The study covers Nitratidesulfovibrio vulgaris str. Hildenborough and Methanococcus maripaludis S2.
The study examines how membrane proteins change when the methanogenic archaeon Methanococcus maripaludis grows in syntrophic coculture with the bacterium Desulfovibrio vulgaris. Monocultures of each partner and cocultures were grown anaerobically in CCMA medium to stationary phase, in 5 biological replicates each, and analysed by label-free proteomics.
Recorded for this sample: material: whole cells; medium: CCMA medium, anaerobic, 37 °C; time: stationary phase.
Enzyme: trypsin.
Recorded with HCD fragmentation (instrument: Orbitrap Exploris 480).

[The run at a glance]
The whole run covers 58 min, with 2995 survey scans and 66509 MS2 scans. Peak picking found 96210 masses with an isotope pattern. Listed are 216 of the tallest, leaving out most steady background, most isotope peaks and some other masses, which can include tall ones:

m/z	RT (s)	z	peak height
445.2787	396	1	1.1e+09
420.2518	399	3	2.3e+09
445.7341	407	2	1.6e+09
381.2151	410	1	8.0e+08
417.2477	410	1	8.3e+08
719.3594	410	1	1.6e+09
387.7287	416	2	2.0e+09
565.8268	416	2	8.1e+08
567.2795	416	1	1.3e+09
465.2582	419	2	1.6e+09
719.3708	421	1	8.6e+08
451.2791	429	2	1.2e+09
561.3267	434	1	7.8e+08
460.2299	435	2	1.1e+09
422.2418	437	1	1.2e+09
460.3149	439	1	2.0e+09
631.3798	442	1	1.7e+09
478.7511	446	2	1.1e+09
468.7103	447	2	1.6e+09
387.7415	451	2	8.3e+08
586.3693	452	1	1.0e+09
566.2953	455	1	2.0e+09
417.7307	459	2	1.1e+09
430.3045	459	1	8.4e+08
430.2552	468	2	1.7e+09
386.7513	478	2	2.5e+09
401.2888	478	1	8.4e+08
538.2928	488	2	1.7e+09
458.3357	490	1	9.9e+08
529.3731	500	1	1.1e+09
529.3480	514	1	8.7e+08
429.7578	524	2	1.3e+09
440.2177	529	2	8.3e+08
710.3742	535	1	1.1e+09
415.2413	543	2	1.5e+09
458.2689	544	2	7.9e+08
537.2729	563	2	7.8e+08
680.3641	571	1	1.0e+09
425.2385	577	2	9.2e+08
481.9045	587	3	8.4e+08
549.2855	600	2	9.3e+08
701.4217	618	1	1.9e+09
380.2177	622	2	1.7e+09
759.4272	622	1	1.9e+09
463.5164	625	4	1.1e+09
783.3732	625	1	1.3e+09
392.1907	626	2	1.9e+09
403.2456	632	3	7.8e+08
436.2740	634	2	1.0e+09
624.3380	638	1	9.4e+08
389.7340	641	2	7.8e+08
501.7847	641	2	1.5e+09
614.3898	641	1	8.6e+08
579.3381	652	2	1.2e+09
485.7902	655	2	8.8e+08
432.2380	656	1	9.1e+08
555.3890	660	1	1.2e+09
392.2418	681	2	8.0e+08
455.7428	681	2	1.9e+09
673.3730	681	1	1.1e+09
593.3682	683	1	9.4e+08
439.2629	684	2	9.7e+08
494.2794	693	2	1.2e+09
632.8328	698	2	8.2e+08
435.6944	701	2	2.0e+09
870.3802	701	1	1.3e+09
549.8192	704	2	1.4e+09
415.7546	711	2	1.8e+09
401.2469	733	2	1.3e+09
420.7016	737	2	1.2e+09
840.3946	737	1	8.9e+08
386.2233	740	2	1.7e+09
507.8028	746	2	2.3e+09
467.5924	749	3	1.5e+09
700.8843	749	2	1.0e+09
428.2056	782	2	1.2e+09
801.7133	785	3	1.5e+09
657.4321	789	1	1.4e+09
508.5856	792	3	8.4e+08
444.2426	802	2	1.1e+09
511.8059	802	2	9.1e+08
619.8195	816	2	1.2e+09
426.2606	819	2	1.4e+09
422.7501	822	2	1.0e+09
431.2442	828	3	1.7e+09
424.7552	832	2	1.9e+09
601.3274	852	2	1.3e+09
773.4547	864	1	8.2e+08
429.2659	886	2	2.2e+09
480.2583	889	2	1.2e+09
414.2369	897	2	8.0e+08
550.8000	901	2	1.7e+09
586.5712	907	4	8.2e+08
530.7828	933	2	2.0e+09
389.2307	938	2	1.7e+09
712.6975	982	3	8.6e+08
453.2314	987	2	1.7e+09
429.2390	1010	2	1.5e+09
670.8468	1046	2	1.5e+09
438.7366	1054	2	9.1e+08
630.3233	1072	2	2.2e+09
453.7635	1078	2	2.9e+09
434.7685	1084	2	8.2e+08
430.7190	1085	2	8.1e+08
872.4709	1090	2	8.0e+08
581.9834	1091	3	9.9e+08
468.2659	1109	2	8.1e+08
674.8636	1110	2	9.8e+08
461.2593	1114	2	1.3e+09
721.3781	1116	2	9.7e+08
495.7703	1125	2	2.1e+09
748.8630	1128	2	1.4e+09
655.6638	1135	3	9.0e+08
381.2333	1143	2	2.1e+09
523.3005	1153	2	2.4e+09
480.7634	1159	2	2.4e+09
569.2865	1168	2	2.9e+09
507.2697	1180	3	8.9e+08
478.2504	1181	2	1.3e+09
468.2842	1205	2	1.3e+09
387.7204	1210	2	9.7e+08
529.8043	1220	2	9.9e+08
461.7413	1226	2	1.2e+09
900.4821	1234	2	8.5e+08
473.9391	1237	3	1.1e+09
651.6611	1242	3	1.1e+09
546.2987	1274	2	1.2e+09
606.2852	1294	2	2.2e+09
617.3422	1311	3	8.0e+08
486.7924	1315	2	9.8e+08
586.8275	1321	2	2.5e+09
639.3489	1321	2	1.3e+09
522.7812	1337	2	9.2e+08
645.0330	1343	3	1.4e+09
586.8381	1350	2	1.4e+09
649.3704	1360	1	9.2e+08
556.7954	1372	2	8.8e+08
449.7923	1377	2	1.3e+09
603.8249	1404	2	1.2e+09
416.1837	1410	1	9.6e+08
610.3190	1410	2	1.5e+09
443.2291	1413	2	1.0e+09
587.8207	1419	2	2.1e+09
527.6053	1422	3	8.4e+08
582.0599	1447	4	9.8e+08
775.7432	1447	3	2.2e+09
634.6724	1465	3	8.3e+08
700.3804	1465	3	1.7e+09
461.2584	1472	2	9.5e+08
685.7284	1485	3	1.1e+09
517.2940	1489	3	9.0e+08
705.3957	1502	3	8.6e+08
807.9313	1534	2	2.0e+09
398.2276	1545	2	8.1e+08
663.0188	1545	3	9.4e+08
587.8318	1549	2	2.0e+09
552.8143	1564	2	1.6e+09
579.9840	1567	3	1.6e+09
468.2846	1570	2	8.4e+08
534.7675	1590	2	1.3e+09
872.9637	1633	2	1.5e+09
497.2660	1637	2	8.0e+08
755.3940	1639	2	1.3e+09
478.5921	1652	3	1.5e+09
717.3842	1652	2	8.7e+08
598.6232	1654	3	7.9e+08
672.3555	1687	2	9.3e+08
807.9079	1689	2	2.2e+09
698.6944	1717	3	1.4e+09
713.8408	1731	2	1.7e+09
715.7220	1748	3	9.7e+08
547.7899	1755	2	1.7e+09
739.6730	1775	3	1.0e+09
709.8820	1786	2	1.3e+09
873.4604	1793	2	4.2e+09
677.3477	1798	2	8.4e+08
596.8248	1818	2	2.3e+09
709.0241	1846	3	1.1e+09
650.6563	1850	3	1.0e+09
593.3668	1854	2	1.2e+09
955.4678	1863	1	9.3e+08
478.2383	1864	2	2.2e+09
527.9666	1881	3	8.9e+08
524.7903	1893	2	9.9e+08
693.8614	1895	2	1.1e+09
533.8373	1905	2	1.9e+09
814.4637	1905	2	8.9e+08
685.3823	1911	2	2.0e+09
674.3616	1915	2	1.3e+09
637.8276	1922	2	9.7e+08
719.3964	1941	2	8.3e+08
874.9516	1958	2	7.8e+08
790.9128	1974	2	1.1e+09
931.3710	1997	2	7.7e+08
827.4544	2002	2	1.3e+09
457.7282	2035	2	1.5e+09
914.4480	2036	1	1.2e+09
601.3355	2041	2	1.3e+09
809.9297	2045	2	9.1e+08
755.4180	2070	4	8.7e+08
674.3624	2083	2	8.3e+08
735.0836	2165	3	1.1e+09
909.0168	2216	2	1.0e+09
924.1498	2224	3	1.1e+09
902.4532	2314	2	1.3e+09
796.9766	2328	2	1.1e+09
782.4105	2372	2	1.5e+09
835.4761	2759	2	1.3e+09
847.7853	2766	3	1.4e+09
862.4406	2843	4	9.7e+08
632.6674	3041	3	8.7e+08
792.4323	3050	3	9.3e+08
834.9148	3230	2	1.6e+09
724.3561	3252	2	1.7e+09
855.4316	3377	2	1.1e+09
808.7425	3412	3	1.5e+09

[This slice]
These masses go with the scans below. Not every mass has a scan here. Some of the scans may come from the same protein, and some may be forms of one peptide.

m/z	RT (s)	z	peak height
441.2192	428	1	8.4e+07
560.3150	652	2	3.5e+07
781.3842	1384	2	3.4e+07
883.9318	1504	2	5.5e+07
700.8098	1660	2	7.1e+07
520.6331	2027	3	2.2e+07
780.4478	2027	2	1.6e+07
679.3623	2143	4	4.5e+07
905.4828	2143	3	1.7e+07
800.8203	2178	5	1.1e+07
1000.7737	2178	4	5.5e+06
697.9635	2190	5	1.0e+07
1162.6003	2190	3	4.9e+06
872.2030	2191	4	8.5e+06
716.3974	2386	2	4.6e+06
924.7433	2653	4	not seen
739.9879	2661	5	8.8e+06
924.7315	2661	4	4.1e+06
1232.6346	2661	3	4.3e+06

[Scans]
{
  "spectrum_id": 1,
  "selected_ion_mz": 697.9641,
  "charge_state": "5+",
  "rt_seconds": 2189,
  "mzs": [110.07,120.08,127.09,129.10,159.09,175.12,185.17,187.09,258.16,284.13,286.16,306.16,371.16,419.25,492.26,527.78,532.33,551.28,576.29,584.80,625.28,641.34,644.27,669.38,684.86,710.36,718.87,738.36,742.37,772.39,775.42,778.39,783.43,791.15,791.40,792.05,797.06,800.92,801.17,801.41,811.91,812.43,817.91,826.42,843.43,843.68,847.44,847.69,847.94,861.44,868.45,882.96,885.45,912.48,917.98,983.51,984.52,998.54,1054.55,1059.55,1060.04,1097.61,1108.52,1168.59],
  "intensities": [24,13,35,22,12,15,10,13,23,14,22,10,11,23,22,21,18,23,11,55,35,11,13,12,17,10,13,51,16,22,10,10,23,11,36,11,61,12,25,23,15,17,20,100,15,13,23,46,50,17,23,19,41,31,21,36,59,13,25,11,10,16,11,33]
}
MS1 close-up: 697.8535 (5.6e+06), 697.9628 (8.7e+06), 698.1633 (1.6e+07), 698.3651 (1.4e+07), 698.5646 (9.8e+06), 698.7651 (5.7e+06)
Fragment ions: 175.12 y1 +R, 306.16 y2 +M, 419.25 y3 +L, 532.33 y4 +I, 669.38 y5 +H, 783.43 y6 +N, 912.48 y7 +E, 983.51 y8 +A, 492.26 y8++, 1054.55 y9 +A, 527.78 y9++, 1168.59 y10 +N, 584.80 y10++, 641.34 y11++ +I, 684.86 y12++ +S, 742.37 y13++ +D, 826.42 y15++ +PA, 551.28 y15+++, 882.96 y16++ +I, 797.06 y21+++, 286.16 b2 +VW, 644.27 b5 +DNE, 885.45 b7 +KI, 984.52 b8 +V, 1097.61 b9 +I, 861.44 b14++, 917.98 b15++ +I, 576.29 y10-NH3++, 817.91 y15-NH3++, 258.16 a2, 284.13 PAD internal, 371.16 PADS internal, 625.28 PFDHQ internal, 738.36 PFDHQI internal, 110.07 immonium H, 120.08 immonium F, 159.09 immonium W
Likeliest peptide: VWDNEKIVIPFDHQIPADSINAAENHILMR [confident, 99%]
From: 3-isopropylmalate dehydratase large subunit (leuC, Q6LY44, Methanococcus maripaludis)

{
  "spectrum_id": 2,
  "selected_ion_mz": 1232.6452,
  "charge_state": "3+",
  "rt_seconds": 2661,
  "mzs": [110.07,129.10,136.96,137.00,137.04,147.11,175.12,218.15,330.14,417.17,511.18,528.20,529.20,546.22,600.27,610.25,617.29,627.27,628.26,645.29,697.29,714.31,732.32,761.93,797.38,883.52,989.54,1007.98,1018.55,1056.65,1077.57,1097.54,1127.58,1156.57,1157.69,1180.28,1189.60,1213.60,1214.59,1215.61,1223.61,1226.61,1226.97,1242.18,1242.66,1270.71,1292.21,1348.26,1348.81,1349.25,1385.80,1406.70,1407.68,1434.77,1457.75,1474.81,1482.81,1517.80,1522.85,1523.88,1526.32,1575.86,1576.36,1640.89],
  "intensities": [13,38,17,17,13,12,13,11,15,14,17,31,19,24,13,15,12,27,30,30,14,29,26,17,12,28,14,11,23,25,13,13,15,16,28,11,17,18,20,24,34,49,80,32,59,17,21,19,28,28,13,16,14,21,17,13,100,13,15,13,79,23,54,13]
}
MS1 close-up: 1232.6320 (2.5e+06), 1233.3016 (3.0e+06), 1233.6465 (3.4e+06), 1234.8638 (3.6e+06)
Fragment ions: 147.11 y1 +K, 1056.65 y10, 1157.69 y11 +T, 1385.80 y13 +DI, 1522.85 y14 +H, 761.93 y14++, 1242.18 y23++, 1348.26 y25++ +IV, 1482.81 y28++ +PGD, 1526.32 y29++ +S, 1575.86 y30++ +V, 330.14 b4, 417.17 b5 +S, 546.22 b6 +E, 645.29 b7 +V, 732.32 b8 +S, 129.10 y1-H2O, 1018.55 y19-H2O++, 1517.80 y29-NH3++, 528.20 b6-H2O, 529.20 b6-NH3, 627.27 b7-H2O, 628.26 b7-NH3, 714.31 b8-H2O, 617.29 a7, 1226.97 precursor-NH3+++, 110.07 immonium H, 1576.36 y30++ iso1
Likeliest peptide: ASGNSEVSPGDIVMAKVETAMVHDITGPLSVNTLKK [probable, 90%]
From: 3-isopropylmalate dehydratase large subunit (leuC, Q6LY44, Methanococcus maripaludis)

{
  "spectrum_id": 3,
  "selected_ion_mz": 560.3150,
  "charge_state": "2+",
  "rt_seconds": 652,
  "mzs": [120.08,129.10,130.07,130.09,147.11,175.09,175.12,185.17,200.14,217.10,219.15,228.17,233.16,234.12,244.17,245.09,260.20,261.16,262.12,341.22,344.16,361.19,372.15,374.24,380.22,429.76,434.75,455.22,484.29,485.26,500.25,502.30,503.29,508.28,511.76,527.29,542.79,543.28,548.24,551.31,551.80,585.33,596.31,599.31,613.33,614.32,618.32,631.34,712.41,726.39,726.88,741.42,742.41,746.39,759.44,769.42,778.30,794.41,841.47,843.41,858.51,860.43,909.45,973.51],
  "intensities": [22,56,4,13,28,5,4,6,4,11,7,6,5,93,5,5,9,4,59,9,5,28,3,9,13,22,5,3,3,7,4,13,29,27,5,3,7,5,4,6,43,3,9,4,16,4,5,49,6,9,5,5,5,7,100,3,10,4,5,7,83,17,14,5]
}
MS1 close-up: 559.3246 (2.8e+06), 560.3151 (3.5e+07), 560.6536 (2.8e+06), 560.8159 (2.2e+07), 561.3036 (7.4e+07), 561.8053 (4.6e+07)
Fragment ions: 147.11 y1 +K, 260.20 y2 +I, 374.24 y3 +N, 502.30 y4 +Q, 631.34 y5 +E, 759.44 y6 +K, 380.22 y6++, 858.51 y7 +V, 429.76 y7++, 503.29 y8++ +F, 262.12 b2 +NF, 361.19 b3 +V, 618.32 b5 +KE, 746.39 b6 +Q, 860.43 b7 +N, 973.51 b8 +I, 129.10 y1-H2O, 130.09 y1-NH3, 484.29 y4-H2O, 613.33 y5-H2O, 614.32 y5-NH3, 742.41 y6-NH3, 841.47 y7-NH3, 245.09 b2-NH3, 344.16 b3-NH3, 843.41 b7-NH3, 234.12 a2, 551.31 precursor-H2O++, 551.80 precursor-NH3++, 228.17 VK internal, 372.15 EQN internal, 500.25 KEQN internal, 120.08 immonium F
Likeliest peptide: NFVKEQNIK [confident, 99%]
From: 3-isopropylmalate dehydratase large subunit (leuC, Q6LY44, Methanococcus maripaludis)

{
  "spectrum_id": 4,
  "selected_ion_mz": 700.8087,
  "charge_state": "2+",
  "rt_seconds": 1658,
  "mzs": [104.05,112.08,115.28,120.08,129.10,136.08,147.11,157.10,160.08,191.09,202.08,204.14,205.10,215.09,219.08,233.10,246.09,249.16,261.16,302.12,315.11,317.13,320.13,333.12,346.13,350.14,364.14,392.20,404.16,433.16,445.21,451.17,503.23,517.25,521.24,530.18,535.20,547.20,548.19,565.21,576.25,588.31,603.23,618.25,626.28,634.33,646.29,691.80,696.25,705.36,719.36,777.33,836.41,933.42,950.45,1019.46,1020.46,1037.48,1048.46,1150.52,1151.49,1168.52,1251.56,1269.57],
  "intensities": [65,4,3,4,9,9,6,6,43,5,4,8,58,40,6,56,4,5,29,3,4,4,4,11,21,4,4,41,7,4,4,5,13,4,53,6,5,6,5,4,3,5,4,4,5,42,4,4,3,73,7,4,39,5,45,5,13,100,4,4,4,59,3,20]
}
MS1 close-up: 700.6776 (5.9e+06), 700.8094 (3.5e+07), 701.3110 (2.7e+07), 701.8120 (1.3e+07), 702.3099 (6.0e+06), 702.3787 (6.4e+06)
Fragment ions: 147.11 y1 +K, 204.14 y2 +G, 261.16 y3 +G, 392.20 y4 +M, 521.24 y5 +E, 634.33 y6 +I, 705.36 y7 +A, 836.41 y8 +M, 950.45 y9 +N, 1037.48 y10 +S, 1168.52 y11 +M, 1269.57 y12 +T, 233.10 b2 +MT, 364.14 b3 +M, 451.17 b4 +S, 565.21 b5 +N, 696.25 b6 +M, 129.10 y1-H2O, 503.23 y5-H2O, 933.42 y9-NH3, 1020.46 y10-NH3, 1150.52 y11-H2O, 1151.49 y11-NH3, 576.25 y11-NH3++, 1251.56 y12-H2O, 626.28 y12-H2O++, 215.09 b2-H2O, 346.13 b3-H2O, 433.16 b4-H2O, 547.20 b5-H2O, 548.19 b5-NH3, 205.10 a2, 691.80 precursor-H2O++, 191.09 MS-CO internal, 202.08 SN internal, 219.08 MS internal, 246.09 NM internal, 302.12 TMS-H2O internal, 315.11 MSN-H2O internal, 317.13 NMA internal, 320.13 TMS internal, 333.12 MSN internal, 404.16 SNMA internal, 445.21 MAIE internal, 104.05 immonium M
Likeliest peptide: MTMSNMAIEMGGK [confident, 99%]
From: 3-isopropylmalate dehydratase large subunit (leuC, Q6LY44, Methanococcus maripaludis)

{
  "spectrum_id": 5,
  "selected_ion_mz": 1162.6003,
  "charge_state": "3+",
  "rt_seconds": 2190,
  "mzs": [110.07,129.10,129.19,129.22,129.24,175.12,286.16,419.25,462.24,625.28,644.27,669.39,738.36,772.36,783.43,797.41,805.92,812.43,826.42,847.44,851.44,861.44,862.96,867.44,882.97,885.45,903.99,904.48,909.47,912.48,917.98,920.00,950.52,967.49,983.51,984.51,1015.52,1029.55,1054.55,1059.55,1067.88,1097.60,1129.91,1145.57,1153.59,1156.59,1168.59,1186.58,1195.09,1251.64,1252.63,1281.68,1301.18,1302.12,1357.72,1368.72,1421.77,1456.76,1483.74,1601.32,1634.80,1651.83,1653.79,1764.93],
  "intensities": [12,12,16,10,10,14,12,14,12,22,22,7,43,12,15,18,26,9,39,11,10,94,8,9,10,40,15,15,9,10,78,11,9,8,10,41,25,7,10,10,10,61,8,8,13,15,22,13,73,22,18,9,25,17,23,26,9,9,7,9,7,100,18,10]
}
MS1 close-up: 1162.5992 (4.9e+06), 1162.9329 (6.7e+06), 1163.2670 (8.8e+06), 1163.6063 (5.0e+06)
Same neutral mass as scan 1, at another charge and at about the same time. Shared peaks include scan 1's y5, y6, y7, y8, y9, y10, y15++ and y16++.
Fragment ions: 175.12 y1 +R, 419.25 y3 +LM, 669.39 y5 +HI, 783.43 y6 +N, 912.48 y7 +E, 983.51 y8 +A, 1054.55 y9 +A, 1168.59 y10 +N, 1281.68 y11 +I, 1368.72 y12 +S, 1483.74 y13 +D, 1651.83 y15 +PA, 826.42 y15++, 1764.93 y16 +I, 882.97 y16++, 1015.52 y18++ +HQ, 1195.09 y21++ +PFD, 1251.64 y22++ +I, 1301.18 y23++ +V, 1357.72 y24++ +I, 1421.77 y25++ +K, 286.16 b2 +VW, 644.27 b5 +DNE, 772.36 b6 +K, 885.45 b7 +I, 984.51 b8 +V, 1097.60 b9 +I, 1456.76 b12 +PFD, 797.41 b13++ +H, 861.44 b14++ +Q, 917.98 b15++ +I, 1059.55 b18++ +PAD, 1634.80 y15-NH3, 1186.58 y21-NH3++, 867.44 b7-H2O, 967.49 b8-NH3, 909.47 b15-NH3++, 1156.59 precursor-H2O+++, 625.28 PFDHQ internal, 738.36 PFDHQI internal, 110.07 immonium H
Likeliest peptide: VWDNEKIVIPFDHQIPADSINAAENHILMR [confident, 99%]
From: 3-isopropylmalate dehydratase large subunit (leuC, Q6LY44, Methanococcus maripaludis)

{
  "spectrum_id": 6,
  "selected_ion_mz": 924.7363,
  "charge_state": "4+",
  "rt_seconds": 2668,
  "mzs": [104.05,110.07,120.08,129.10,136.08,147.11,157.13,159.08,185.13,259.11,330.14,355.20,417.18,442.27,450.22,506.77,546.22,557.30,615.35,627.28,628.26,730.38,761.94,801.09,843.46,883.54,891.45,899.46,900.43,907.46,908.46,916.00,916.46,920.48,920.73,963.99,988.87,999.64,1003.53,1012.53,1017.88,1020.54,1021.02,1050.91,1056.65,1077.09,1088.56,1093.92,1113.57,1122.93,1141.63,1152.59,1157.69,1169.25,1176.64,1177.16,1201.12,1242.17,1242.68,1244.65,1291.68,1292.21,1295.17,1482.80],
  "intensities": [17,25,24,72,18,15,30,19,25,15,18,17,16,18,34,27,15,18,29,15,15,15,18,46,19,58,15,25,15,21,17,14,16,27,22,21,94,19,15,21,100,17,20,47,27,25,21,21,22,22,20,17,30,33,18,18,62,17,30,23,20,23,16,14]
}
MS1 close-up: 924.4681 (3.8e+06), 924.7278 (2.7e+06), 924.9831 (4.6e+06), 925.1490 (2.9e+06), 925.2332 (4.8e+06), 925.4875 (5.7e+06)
Same neutral mass as scan 2, at another charge and at about the same time. The peaks in common include scan 2's b5, b6, y1, y10, y11, y14++, y23++ and y28++.
Fragment ions: 147.11 y1 +K, 1056.65 y10, 1157.69 y11 +T, 761.94 y14++ +HDI, 1077.09 y20++, 1242.17 y23++ +MAK, 1482.80 y28++, 988.87 y28+++, 1017.88 y29+++ +S, 1050.91 y30+++ +V, 1093.92 y31+++ +E, 1122.93 y32+++ +S, 159.08 b2 +AS, 330.14 b4 +GN, 417.18 b5 +S, 546.22 b6 +E, 129.10 y1-H2O, 627.28 b7-H2O, 628.26 b7-NH3, 920.48 precursor-NH3++++, 259.11 SGN internal, 355.20 GPLS internal, 104.05 immonium M, 110.07 immonium H, 920.73 precursor-NH3++++ iso1, 1242.68 y23++ iso1
Likeliest peptide: ASGNSEVSPGDIVMAKVETAMVHDITGPLSVNTLKK [probable, 90%]
From: 3-isopropylmalate dehydratase large subunit (leuC, Q6LY44, Methanococcus maripaludis)

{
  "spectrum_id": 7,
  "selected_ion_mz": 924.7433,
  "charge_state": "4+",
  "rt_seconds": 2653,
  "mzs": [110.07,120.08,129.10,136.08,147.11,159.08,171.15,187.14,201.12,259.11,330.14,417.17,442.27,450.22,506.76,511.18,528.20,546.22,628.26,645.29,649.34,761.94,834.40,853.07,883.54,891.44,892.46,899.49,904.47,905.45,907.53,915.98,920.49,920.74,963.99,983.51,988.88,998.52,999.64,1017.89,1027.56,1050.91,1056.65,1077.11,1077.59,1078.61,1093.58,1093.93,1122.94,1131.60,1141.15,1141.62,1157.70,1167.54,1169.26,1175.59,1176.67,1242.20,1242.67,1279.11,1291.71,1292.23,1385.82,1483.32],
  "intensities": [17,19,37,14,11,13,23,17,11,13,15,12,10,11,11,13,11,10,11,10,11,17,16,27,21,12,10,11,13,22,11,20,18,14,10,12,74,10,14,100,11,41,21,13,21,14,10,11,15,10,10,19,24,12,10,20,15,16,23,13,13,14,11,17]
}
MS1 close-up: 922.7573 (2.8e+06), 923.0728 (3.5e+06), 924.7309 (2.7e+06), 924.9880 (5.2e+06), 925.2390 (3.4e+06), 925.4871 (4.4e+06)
The same precursor as scan 6 and at about the same time. Shared peaks include that scan's y14++, y20++, y23++, y28+++, y29+++, y30+++, y31+++ and y32+++.
Fragment ions: 147.11 y1 +K, 999.64 y9, 1056.65 y10 +G, 1157.70 y11 +T, 1385.82 y13 +DI, 761.94 y14++ +H, 1027.56 y19++, 1077.11 y20++ +V, 1141.15 y21++ +K, 1176.67 y22++ +A, 1242.20 y23++ +M, 1291.71 y24++ +V, 988.88 y28+++, 1017.89 y29+++ +S, 1050.91 y30+++ +V, 1093.93 y31+++ +E, 1122.94 y32+++ +S, 159.08 b2 +AS, 330.14 b4 +GN, 417.17 b5 +S, 546.22 b6 +E, 645.29 b7 +V, 129.10 y1-H2O, 528.20 b6-H2O, 628.26 b7-NH3, 920.49 precursor-NH3++++, 201.12 LS internal, 259.11 SGN internal, 110.07 immonium H, 920.74 precursor-NH3++++ iso1
Likeliest peptide: ASGNSEVSPGDIVMAKVETAMVHDITGPLSVNTLKK [probable, 90%]
From: 3-isopropylmalate dehydratase large subunit (leuC, Q6LY44, Methanococcus maripaludis)

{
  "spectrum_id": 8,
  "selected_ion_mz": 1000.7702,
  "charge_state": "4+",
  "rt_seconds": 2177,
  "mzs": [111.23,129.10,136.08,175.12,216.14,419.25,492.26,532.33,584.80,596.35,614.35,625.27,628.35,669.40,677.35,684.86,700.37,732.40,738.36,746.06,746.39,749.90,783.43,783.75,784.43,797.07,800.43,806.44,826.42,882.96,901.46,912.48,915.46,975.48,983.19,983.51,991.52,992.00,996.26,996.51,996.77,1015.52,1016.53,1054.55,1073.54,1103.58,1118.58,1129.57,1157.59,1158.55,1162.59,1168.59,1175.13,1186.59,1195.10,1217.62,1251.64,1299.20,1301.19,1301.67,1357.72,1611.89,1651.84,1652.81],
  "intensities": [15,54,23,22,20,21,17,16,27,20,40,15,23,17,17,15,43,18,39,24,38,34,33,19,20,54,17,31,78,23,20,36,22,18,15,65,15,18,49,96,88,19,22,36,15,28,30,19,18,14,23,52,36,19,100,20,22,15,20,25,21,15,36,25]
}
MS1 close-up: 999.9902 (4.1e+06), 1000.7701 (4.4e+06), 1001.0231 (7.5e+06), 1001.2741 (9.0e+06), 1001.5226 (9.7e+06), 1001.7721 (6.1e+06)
Compared with scan 1, the neutral mass is about 514.27 Da heavier. The peaks in common include that scan's y8++, y9, y10, y10++, y12++, y15++, y16++ and y21+++. Moved by the same mass, divided by the ion's charge: scan 1's b2 to 800.43 (b7 here), b5 to 1158.55 (b10 here), b9 to 1611.89 (b14 here), b14++ to 1118.58 (b19++ here), b15++ to 1175.13 (b20++ here).
Fragment ions: 175.12 y1 +R, 419.25 y3 +LM, 532.33 y4 +I, 669.40 y5 +H, 783.43 y6 +N, 912.48 y7 +E, 983.51 y8 +A, 492.26 y8++, 1054.55 y9 +A, 1168.59 y10 +N, 584.80 y10++, 684.86 y12++ +SI, 1651.84 y15 +PAD, 826.42 y15++, 882.96 y16++ +I, 1015.52 y18++ +HQ, 677.35 y18+++, 1195.10 y21++ +PFD, 797.07 y21+++, 1251.64 y22++ +I, 1301.19 y23++ +V, 1357.72 y24++ +I, 1129.57 y29+++, 1162.59 y30+++ +V, 614.35 b6, 800.43 b7 +W, 915.46 b8 +D, 1158.55 b10 +NE, 700.37 b12++ +KI, 749.90 b13++ +V, 1611.89 b14 +I, 806.44 b14++, 1118.58 b19++, 746.06 b19+++, 1175.13 b20++ +I, 783.75 b20+++, 1186.59 y21-NH3++, 596.35 b6-H2O, 996.26 precursor-H2O++++, 996.51 precursor-NH3++++, 216.14 SK internal, 625.27 PFDHQ internal, 738.36 PFDHQI internal, 746.39 b19+++ iso1, 996.77 precursor-NH3++++ iso1
Likeliest peptide: EGISKVWDNEKIVIPFDHQIPADSINAAENHILMR [confident, 99%]
From: 3-isopropylmalate dehydratase large subunit (leuC, Q6LY44, Methanococcus maripaludis)

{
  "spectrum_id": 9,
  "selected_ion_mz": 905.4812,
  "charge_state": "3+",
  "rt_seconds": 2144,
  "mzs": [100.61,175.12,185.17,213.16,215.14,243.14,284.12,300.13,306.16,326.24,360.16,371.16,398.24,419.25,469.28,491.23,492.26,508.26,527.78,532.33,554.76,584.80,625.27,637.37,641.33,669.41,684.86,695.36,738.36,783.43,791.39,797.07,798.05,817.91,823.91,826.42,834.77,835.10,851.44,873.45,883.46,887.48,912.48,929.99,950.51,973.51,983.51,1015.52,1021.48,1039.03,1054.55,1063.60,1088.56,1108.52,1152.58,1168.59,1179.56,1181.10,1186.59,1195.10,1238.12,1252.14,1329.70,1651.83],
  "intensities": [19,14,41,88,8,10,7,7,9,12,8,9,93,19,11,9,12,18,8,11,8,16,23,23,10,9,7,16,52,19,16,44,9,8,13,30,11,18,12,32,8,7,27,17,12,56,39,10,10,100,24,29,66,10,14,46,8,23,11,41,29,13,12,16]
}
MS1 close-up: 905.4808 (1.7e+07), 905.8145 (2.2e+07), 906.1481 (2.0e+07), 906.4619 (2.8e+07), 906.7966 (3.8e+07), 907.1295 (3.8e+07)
Compared with scan 5, the neutral mass is about 771.36 Da lighter. The peaks in common include scan 5's y7, y8, y9, y10, y15, y15++, y18++ and y21++. Shifted by that mass: scan 5's b8 to 213.16 (b2 here), b9 to 326.24 (b3 here).
Fragment ions: 175.12 y1 +R, 306.16 y2 +M, 419.25 y3 +L, 532.33 y4 +I, 783.43 y6 +NH, 912.48 y7 +E, 983.51 y8 +A, 492.26 y8++, 1054.55 y9 +A, 527.78 y9++, 1168.59 y10 +N, 584.80 y10++, 684.86 y12++ +SI, 1651.83 y15 +PAD, 826.42 y15++, 1015.52 y18++ +HQI, 1195.10 y21++ +PFD, 797.07 y21+++, 213.16 b2 +IV, 326.24 b3 +I, 950.51 b8, 1063.60 b9 +I, 817.91 y15-NH3++, 1186.59 y21-NH3++, 185.17 a2, 284.12 PAD internal, 360.16 PFD internal, 371.16 PADS internal, 625.27 PFDHQ internal, 738.36 PFDHQI internal
Likeliest peptide: IVIPFDHQIPADSINAAENHILMR [confident, 99%]
From: 3-isopropylmalate dehydratase large subunit (leuC, Q6LY44, Methanococcus maripaludis)

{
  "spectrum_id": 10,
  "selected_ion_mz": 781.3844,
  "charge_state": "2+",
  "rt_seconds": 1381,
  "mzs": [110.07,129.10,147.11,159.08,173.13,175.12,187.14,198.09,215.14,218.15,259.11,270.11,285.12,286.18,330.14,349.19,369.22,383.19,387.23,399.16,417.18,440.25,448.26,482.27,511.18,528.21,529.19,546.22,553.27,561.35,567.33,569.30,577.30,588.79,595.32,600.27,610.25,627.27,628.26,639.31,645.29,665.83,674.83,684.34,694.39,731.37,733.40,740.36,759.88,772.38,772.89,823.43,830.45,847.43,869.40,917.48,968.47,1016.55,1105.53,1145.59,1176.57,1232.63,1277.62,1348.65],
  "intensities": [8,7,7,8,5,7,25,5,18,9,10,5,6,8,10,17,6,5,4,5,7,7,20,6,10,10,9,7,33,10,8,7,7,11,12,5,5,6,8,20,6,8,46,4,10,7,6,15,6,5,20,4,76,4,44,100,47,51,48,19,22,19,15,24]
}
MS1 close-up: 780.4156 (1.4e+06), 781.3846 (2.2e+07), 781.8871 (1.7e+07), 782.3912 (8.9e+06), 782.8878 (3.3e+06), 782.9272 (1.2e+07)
Relative to scan 2, this peptide measures about 2134.16 Da lighter. The peaks in common include that scan's b4, b5, b6, b7 and y1.
Fragment ions: 147.11 y1 +K, 218.15 y2 +A, 349.19 y3 +M, 448.26 y4 +V, 561.35 y5 +I, 733.40 y7 +GD, 830.45 y8 +P, 917.48 y9 +S, 1016.55 y10 +V, 1145.59 y11 +E, 1232.63 y12 +S, 159.08 b2 +AS, 330.14 b4 +GN, 417.18 b5 +S, 546.22 b6 +E, 645.29 b7 +V, 129.10 y1-H2O, 198.09 b3-H2O, 399.16 b5-H2O, 528.21 b6-H2O, 529.19 b6-NH3, 627.27 b7-H2O, 628.26 b7-NH3, 772.38 precursor-H2O++, 259.11 SGN internal, 270.11 PGD internal, 383.19 PGDI internal
Likeliest peptide: ASGNSEVSPGDIVMAK [confident, 99%]
From: 3-isopropylmalate dehydratase large subunit (leuC, Q6LY44, Methanococcus maripaludis)

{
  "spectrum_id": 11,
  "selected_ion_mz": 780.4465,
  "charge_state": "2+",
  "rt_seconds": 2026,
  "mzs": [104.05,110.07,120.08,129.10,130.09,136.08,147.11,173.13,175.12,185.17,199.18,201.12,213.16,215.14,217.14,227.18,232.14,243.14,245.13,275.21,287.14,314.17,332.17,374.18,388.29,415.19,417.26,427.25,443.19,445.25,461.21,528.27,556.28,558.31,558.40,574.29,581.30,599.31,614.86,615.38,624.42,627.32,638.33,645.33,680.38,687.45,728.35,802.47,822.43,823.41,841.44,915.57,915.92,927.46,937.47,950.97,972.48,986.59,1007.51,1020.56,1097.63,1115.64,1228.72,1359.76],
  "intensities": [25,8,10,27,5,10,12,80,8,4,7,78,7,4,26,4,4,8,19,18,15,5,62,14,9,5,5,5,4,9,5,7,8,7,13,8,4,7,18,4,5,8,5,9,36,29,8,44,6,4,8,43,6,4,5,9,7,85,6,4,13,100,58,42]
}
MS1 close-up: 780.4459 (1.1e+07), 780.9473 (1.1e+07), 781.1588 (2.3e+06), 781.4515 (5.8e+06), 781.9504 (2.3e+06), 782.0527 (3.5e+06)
Fragment ions: 147.11 y1 +K, 275.21 y2 +K, 388.29 y3 +I, 558.40 y5 +GL, 687.45 y6 +E, 802.47 y7 +D, 986.59 y9 +AI, 1115.64 y10 +E, 1228.72 y11 +L, 614.86 y11++, 1359.76 y12 +M, 680.38 y12++, 201.12 b2 +SI, 332.17 b3 +M, 445.25 b4 +L, 574.29 b5 +E, 645.33 b6 +A, 129.10 y1-H2O, 130.09 y1-NH3, 1097.63 y10-H2O, 556.28 b5-H2O, 627.32 b6-H2O, 173.13 a2, 417.26 a4, 199.18 LI-CO internal, 215.14 LE-CO internal, 217.14 IM-CO internal, 227.18 LI internal, 243.14 LE internal, 245.13 IM internal, 374.18 MLE internal, 415.19 IDEG internal, 104.05 immonium M
Likeliest peptide: SIMLEAIDEGLIKK [confident, 99%]
From: 3-isopropylmalate dehydratase large subunit (leuC, Q6LY44, Methanococcus maripaludis)

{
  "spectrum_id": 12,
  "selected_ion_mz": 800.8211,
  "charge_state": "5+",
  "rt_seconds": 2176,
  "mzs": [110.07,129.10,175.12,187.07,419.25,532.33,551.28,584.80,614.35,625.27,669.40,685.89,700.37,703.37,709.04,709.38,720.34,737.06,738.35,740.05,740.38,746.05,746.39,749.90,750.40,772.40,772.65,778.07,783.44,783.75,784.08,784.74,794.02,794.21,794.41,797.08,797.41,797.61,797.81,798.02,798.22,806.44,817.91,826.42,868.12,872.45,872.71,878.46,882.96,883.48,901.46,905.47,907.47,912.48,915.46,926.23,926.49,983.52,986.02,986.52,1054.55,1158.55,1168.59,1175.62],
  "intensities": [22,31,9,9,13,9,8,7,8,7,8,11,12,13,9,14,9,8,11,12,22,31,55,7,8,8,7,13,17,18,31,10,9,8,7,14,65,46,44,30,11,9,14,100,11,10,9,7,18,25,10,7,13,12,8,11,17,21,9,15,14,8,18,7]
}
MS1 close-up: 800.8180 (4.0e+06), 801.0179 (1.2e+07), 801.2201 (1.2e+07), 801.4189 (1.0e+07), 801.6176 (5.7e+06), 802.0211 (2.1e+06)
Same neutral mass as scan 8, in a different charge state and at about the same time. Recurring here: scan 8's y6, y7, y8, y9, y10, y10++, y15++ and y16++.
Fragment ions: 175.12 y1 +R, 419.25 y3 +LM, 532.33 y4 +I, 783.44 y6 +NH, 912.48 y7 +E, 983.52 y8 +A, 1054.55 y9 +A, 1168.59 y10 +N, 584.80 y10++, 826.42 y15++, 551.28 y15+++, 882.96 y16++ +I, 905.47 y24+++, 187.07 b2 +EG, 614.35 b6, 915.46 b8 +WD, 1158.55 b10 +NE, 700.37 b12++ +KI, 749.90 b13++ +V, 806.44 b14++ +I, 986.02 b17++ +PFD, 703.37 b18+++ +H, 746.05 b19+++ +Q, 783.75 b20+++ +I, 817.91 y15-NH3++, 797.41 precursor-NH3^5, 625.27 PFDHQ internal, 110.07 immonium H, 746.39 b19+++ iso1, 750.40 b13++ iso1, 784.08 b20+++ iso1, 797.61 precursor-NH3^5 iso1, 797.81 precursor-NH3^5 iso2, 986.52 b17++ iso1
Likeliest peptide: EGISKVWDNEKIVIPFDHQIPADSINAAENHILMR [confident, 99%]
From: 3-isopropylmalate dehydratase large subunit (leuC, Q6LY44, Methanococcus maripaludis)

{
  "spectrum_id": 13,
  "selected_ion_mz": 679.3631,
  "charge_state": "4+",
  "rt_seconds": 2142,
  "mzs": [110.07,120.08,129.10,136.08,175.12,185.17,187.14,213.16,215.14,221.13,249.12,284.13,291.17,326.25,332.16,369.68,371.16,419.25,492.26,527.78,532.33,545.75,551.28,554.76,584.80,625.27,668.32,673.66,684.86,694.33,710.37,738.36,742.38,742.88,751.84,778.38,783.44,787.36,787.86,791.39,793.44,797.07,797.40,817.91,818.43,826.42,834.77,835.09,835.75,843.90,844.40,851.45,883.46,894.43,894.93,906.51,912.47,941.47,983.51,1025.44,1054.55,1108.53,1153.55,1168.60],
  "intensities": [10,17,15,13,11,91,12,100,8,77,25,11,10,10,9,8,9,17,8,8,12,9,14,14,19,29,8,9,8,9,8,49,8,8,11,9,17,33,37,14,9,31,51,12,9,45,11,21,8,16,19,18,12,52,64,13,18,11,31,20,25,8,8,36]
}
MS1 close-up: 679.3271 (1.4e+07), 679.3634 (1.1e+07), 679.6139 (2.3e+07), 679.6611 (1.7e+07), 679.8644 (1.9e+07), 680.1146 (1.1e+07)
Same neutral mass as scan 9, at another charge and at about the same time. Recurring here: that scan's y8++, y9, y9++, y10, y10++, y12++, y15++ and y21+++.
Fragment ions: 175.12 y1 +R, 419.25 y3 +LM, 532.33 y4 +I, 783.44 y6 +NH, 912.47 y7 +E, 983.51 y8 +A, 492.26 y8++, 1054.55 y9 +A, 527.78 y9++, 1168.60 y10 +N, 584.80 y10++, 684.86 y12++ +SI, 742.38 y13++ +D, 826.42 y15++ +PA, 551.28 y15+++, 797.07 y21+++, 834.77 y22+++ +I, 213.16 b2 +IV, 326.25 b3 +I, 817.91 y15-NH3++, 185.17 a2, 284.13 PAD internal, 371.16 PADS internal, 625.27 PFDHQ internal, 738.36 PFDHQI internal, 110.07 immonium H, 120.08 immonium F, 742.88 y13++ iso1, 797.40 y21+++ iso1
Likeliest peptide: IVIPFDHQIPADSINAAENHILMR [confident, 99%]
From: 3-isopropylmalate dehydratase large subunit (leuC, Q6LY44, Methanococcus maripaludis)

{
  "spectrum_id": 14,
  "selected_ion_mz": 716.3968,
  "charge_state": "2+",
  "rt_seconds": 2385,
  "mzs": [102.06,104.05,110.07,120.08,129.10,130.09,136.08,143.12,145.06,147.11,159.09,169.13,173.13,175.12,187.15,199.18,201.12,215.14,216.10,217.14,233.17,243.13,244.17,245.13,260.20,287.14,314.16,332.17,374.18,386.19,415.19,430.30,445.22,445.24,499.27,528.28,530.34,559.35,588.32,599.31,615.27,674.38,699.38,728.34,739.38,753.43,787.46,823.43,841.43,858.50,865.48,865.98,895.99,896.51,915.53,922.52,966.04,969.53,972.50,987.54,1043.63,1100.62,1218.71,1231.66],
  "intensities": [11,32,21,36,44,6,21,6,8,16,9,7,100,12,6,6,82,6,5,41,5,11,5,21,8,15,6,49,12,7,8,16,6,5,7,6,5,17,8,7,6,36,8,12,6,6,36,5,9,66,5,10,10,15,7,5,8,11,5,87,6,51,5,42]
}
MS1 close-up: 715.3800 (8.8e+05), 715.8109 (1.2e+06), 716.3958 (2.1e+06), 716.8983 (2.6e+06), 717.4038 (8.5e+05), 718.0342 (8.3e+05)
Relative to scan 11, this peptide measures about 128.10 Da lighter. Shared peaks include scan 11's b2, b3 and y1. Moved by the same mass: scan 11's y3 to 260.20 (y2 here), y5 to 430.30 (y4 here), y6 to 559.35 (y5 here), y7 to 674.38 (y6 here), y9 to 858.50 (y8 here).
Fragment ions: 147.11 y1 +K, 260.20 y2 +I, 430.30 y4 +GL, 559.35 y5 +E, 674.38 y6 +D, 787.46 y7 +I, 858.50 y8 +A, 987.54 y9 +E, 1100.62 y10 +L, 1231.66 y11 +M, 201.12 b2 +SI, 332.17 b3 +M, 129.10 y1-H2O, 130.09 y1-NH3, 969.53 y9-H2O, 173.13 a2, 215.14 LE-CO internal, 217.14 IM-CO internal, 243.13 LE internal, 245.13 IM internal, 374.18 MLE internal, 415.19 IDEG internal, 102.06 immonium E, 104.05 immonium M
Likeliest peptide: SIMLEAIDEGLIK [confident, 99%]
From: 3-isopropylmalate dehydratase large subunit (leuC, Q6LY44, Methanococcus maripaludis)

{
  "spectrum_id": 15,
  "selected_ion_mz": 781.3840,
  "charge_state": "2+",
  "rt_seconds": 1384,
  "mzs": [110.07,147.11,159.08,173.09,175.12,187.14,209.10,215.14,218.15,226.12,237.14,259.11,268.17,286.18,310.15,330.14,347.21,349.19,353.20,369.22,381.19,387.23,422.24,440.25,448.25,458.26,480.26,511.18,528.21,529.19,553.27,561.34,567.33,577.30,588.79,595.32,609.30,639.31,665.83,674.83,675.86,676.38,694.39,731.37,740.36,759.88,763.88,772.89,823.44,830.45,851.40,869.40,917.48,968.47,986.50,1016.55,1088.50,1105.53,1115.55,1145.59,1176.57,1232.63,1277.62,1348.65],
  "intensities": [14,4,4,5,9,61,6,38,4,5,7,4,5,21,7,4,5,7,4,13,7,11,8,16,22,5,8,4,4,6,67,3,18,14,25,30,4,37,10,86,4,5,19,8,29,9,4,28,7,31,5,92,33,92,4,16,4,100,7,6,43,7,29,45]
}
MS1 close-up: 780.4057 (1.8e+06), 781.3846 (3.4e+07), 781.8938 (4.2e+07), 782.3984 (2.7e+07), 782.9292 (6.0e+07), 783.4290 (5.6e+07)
The same precursor as scan 10 and at about the same time. The peaks in common include that scan's y2, y3, y5, y8, y9, y10, y11 and y12.
Fragment ions: 147.11 y1 +K, 218.15 y2 +A, 349.19 y3 +M, 561.34 y5 +IV, 676.38 y6 +D, 830.45 y8 +PG, 917.48 y9 +S, 1016.55 y10 +V, 1145.59 y11 +E, 1232.63 y12 +S, 159.08 b2 +AS, 330.14 b4 +GN, 528.21 b6-H2O, 529.19 b6-NH3
Likeliest peptide: ASGNSEVSPGDIVMAK [probable, 90%]
From: 3-isopropylmalate dehydratase large subunit (leuC, Q6LY44, Methanococcus maripaludis)

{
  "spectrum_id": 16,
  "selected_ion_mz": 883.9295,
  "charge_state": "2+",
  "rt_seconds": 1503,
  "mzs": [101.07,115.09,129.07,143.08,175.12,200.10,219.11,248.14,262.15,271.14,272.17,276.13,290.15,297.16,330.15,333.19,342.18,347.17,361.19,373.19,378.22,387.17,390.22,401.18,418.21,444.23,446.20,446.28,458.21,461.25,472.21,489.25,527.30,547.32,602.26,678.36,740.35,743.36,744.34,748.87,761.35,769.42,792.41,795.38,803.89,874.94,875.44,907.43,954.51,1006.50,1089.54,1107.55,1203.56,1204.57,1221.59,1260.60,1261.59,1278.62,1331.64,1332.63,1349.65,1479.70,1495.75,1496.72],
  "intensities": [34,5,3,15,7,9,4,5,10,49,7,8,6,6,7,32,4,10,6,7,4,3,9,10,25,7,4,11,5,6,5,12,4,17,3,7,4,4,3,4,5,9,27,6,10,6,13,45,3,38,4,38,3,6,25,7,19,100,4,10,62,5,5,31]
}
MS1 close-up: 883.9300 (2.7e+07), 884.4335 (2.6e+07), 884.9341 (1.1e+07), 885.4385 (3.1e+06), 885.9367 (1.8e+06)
Fragment ions: 175.12 y1 +R, 262.15 y2 +S, 333.19 y3 +A, 446.28 y4 +I, 547.32 y5 +T, 678.36 y6 +M, 792.41 y7 +N, 907.43 y8 +D, 1006.50 y9 +V, 1107.55 y10 +T, 1221.59 y11 +N, 1278.62 y12 +G, 1349.65 y13 +A, 1496.72 y14 +F, 748.87 y14++, 143.08 b2 +AA, 271.14 b3 +Q, 418.21 b4 +F, 489.25 b5 +A, 761.35 b8 +GNT, 1089.54 y10-H2O, 1204.57 y11-NH3, 1260.60 y12-H2O, 1261.59 y12-NH3, 1331.64 y13-H2O, 1332.63 y13-NH3, 1479.70 y14-NH3, 740.35 y14-NH3++, 803.89 y15-H2O++, 401.18 b4-NH3, 743.36 b8-H2O, 744.34 b8-NH3, 115.09 a2, 461.25 a5, 129.07 AG internal, 200.10 AQ internal, 219.11 FA internal, 248.14 QF-CO internal, 276.13 QF internal, 347.17 AQF internal, 101.07 immonium Q
Likeliest peptide: AAQFAGNTVDNMTIASR [confident, 99%]
From: 3-isopropylmalate dehydratase large subunit (leuC, Q6LY44, Methanococcus maripaludis)

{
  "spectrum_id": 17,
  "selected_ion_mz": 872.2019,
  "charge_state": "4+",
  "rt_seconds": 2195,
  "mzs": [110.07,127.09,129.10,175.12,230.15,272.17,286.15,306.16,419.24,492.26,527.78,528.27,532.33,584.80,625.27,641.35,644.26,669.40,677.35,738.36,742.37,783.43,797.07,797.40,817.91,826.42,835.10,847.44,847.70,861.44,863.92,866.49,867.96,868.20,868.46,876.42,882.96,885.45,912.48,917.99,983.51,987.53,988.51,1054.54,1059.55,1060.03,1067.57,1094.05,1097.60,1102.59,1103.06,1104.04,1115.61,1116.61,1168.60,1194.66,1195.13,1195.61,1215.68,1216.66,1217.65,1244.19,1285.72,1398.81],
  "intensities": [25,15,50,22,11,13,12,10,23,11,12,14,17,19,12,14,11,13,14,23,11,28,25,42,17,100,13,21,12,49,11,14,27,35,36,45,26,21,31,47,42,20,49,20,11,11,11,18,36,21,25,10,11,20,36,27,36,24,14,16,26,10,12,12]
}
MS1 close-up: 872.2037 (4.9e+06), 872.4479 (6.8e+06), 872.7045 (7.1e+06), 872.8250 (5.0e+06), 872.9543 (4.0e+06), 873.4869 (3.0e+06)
The same neutral mass as scan 5, in a different charge state and at about the same time. The peaks in common include scan 5's y5, y6, y7, y8, y9, y10, y15++ and y16++.
Fragment ions: 175.12 y1 +R, 306.16 y2 +M, 419.24 y3 +L, 532.33 y4 +I, 669.40 y5 +H, 783.43 y6 +N, 912.48 y7 +E, 983.51 y8 +A, 492.26 y8++, 1054.54 y9 +A, 527.78 y9++, 1168.60 y10 +N, 584.80 y10++, 742.37 y13++ +DSI, 826.42 y15++ +PA, 882.96 y16++ +I, 677.35 y18+++ +HQ, 797.07 y21+++ +PFD, 286.15 b2 +VW, 644.26 b5 +DNE, 885.45 b7 +KI, 1097.60 b9 +VI, 1194.66 b10 +P, 797.40 b13++ +FDH, 861.44 b14++ +Q, 917.99 b15++ +I, 1059.55 b18++ +PAD, 1103.06 b19++ +S, 835.10 b22+++ +INA, 817.91 y15-NH3++, 1094.05 b19-H2O++, 867.96 precursor-NH3++++, 625.27 PFDHQ internal, 738.36 PFDHQI internal, 110.07 immonium H, 868.20 precursor-NH3++++ iso1, 868.46 precursor-NH3++++ iso2
Likeliest peptide: VWDNEKIVIPFDHQIPADSINAAENHILMR [confident, 99%]
From: 3-isopropylmalate dehydratase large subunit (leuC, Q6LY44, Methanococcus maripaludis)

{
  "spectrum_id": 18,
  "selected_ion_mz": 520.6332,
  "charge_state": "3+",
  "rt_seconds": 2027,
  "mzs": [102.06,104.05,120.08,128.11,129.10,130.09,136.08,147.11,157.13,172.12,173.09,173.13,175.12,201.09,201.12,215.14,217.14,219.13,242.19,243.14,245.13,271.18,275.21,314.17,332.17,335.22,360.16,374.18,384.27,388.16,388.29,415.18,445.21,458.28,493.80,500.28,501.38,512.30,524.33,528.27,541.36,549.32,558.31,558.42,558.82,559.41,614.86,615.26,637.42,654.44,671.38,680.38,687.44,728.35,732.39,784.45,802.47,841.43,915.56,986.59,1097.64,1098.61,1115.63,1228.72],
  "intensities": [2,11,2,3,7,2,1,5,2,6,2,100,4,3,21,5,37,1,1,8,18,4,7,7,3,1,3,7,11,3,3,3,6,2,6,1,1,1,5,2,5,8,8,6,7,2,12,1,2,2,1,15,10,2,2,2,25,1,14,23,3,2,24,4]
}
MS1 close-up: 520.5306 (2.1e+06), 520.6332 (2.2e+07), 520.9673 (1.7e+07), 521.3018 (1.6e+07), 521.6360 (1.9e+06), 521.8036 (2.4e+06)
Same neutral mass as scan 11, in a different charge state and at about the same time. Shared peaks include that scan's y3, y6, y7, y9, y10, y11, y11++ and y12++.
Fragment ions: 147.11 y1 +K, 275.21 y2 +K, 388.29 y3 +I, 501.38 y4 +L, 687.44 y6 +EG, 802.47 y7 +D, 915.56 y8 +I, 458.28 y8++, 986.59 y9 +A, 493.80 y9++, 1115.63 y10 +E, 1228.72 y11 +L, 614.86 y11++, 680.38 y12++ +M, 201.12 b2 +SI, 332.17 b3 +M, 129.10 y1-H2O, 130.09 y1-NH3, 335.22 y6-H2O++, 784.45 y7-H2O, 1097.64 y10-H2O, 1098.61 y10-NH3, 549.32 y10-H2O++, 671.38 y12-H2O++, 173.13 a2, 173.09 EA-CO internal, 201.09 EA internal, 215.14 LE-CO internal, 217.14 IM-CO internal, 242.19 IK internal, 243.14 LE internal, 245.13 IM internal, 314.17 LEA internal, 374.18 MLE internal, 415.18 IDEG internal, 445.21 MLEA internal, 102.06 immonium E, 104.05 immonium M
Likeliest peptide: SIMLEAIDEGLIKK [confident, 99%]
From: 3-isopropylmalate dehydratase large subunit (leuC, Q6LY44, Methanococcus maripaludis)

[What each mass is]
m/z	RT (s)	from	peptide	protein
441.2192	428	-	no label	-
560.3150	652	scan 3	NFVKEQNIK	leuC
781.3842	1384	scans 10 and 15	ASGNSEVSPGDIVMAK	leuC
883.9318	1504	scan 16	AAQFAGNTVDNMTIASR	leuC
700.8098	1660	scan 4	MTMSNMAIEMGGK	leuC
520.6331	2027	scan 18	SIMLEAIDEGLIKK	leuC
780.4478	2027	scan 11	SIMLEAIDEGLIKK	leuC
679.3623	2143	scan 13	IVIPFDHQIPADSINAAENHILMR	leuC
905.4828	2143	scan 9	IVIPFDHQIPADSINAAENHILMR	leuC
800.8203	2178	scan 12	EGISKVWDNEKIVIPFDHQIPADSINAAENHILMR	leuC
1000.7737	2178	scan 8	EGISKVWDNEKIVIPFDHQIPADSINAAENHILMR	leuC
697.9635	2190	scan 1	VWDNEKIVIPFDHQIPADSINAAENHILMR	leuC
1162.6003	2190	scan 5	VWDNEKIVIPFDHQIPADSINAAENHILMR	leuC
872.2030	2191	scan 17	VWDNEKIVIPFDHQIPADSINAAENHILMR	leuC
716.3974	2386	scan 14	SIMLEAIDEGLIK	leuC
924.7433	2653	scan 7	ASGNSEVSPGDIVMAKVETAMVHDITGPLSVNTLKK	leuC
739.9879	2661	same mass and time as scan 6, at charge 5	ASGNSEVSPGDIVMAKVETAMVHDITGPLSVNTLKK	leuC
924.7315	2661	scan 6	ASGNSEVSPGDIVMAKVETAMVHDITGPLSVNTLKK	leuC
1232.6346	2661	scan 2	ASGNSEVSPGDIVMAKVETAMVHDITGPLSVNTLKK	leuC

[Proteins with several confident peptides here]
- Scans 1, 2, 3, 4, 5, 6, 7, 8, 9, 10, 11, 12, 13, 14, 15, 16, 17 and 18: 10 peptides of 3-isopropylmalate dehydratase large subunit (leuC, Q6LY44, Methanococcus maripaludis). These scans cover residues 13-92, 194-223 and 339-352 of its 424 residues.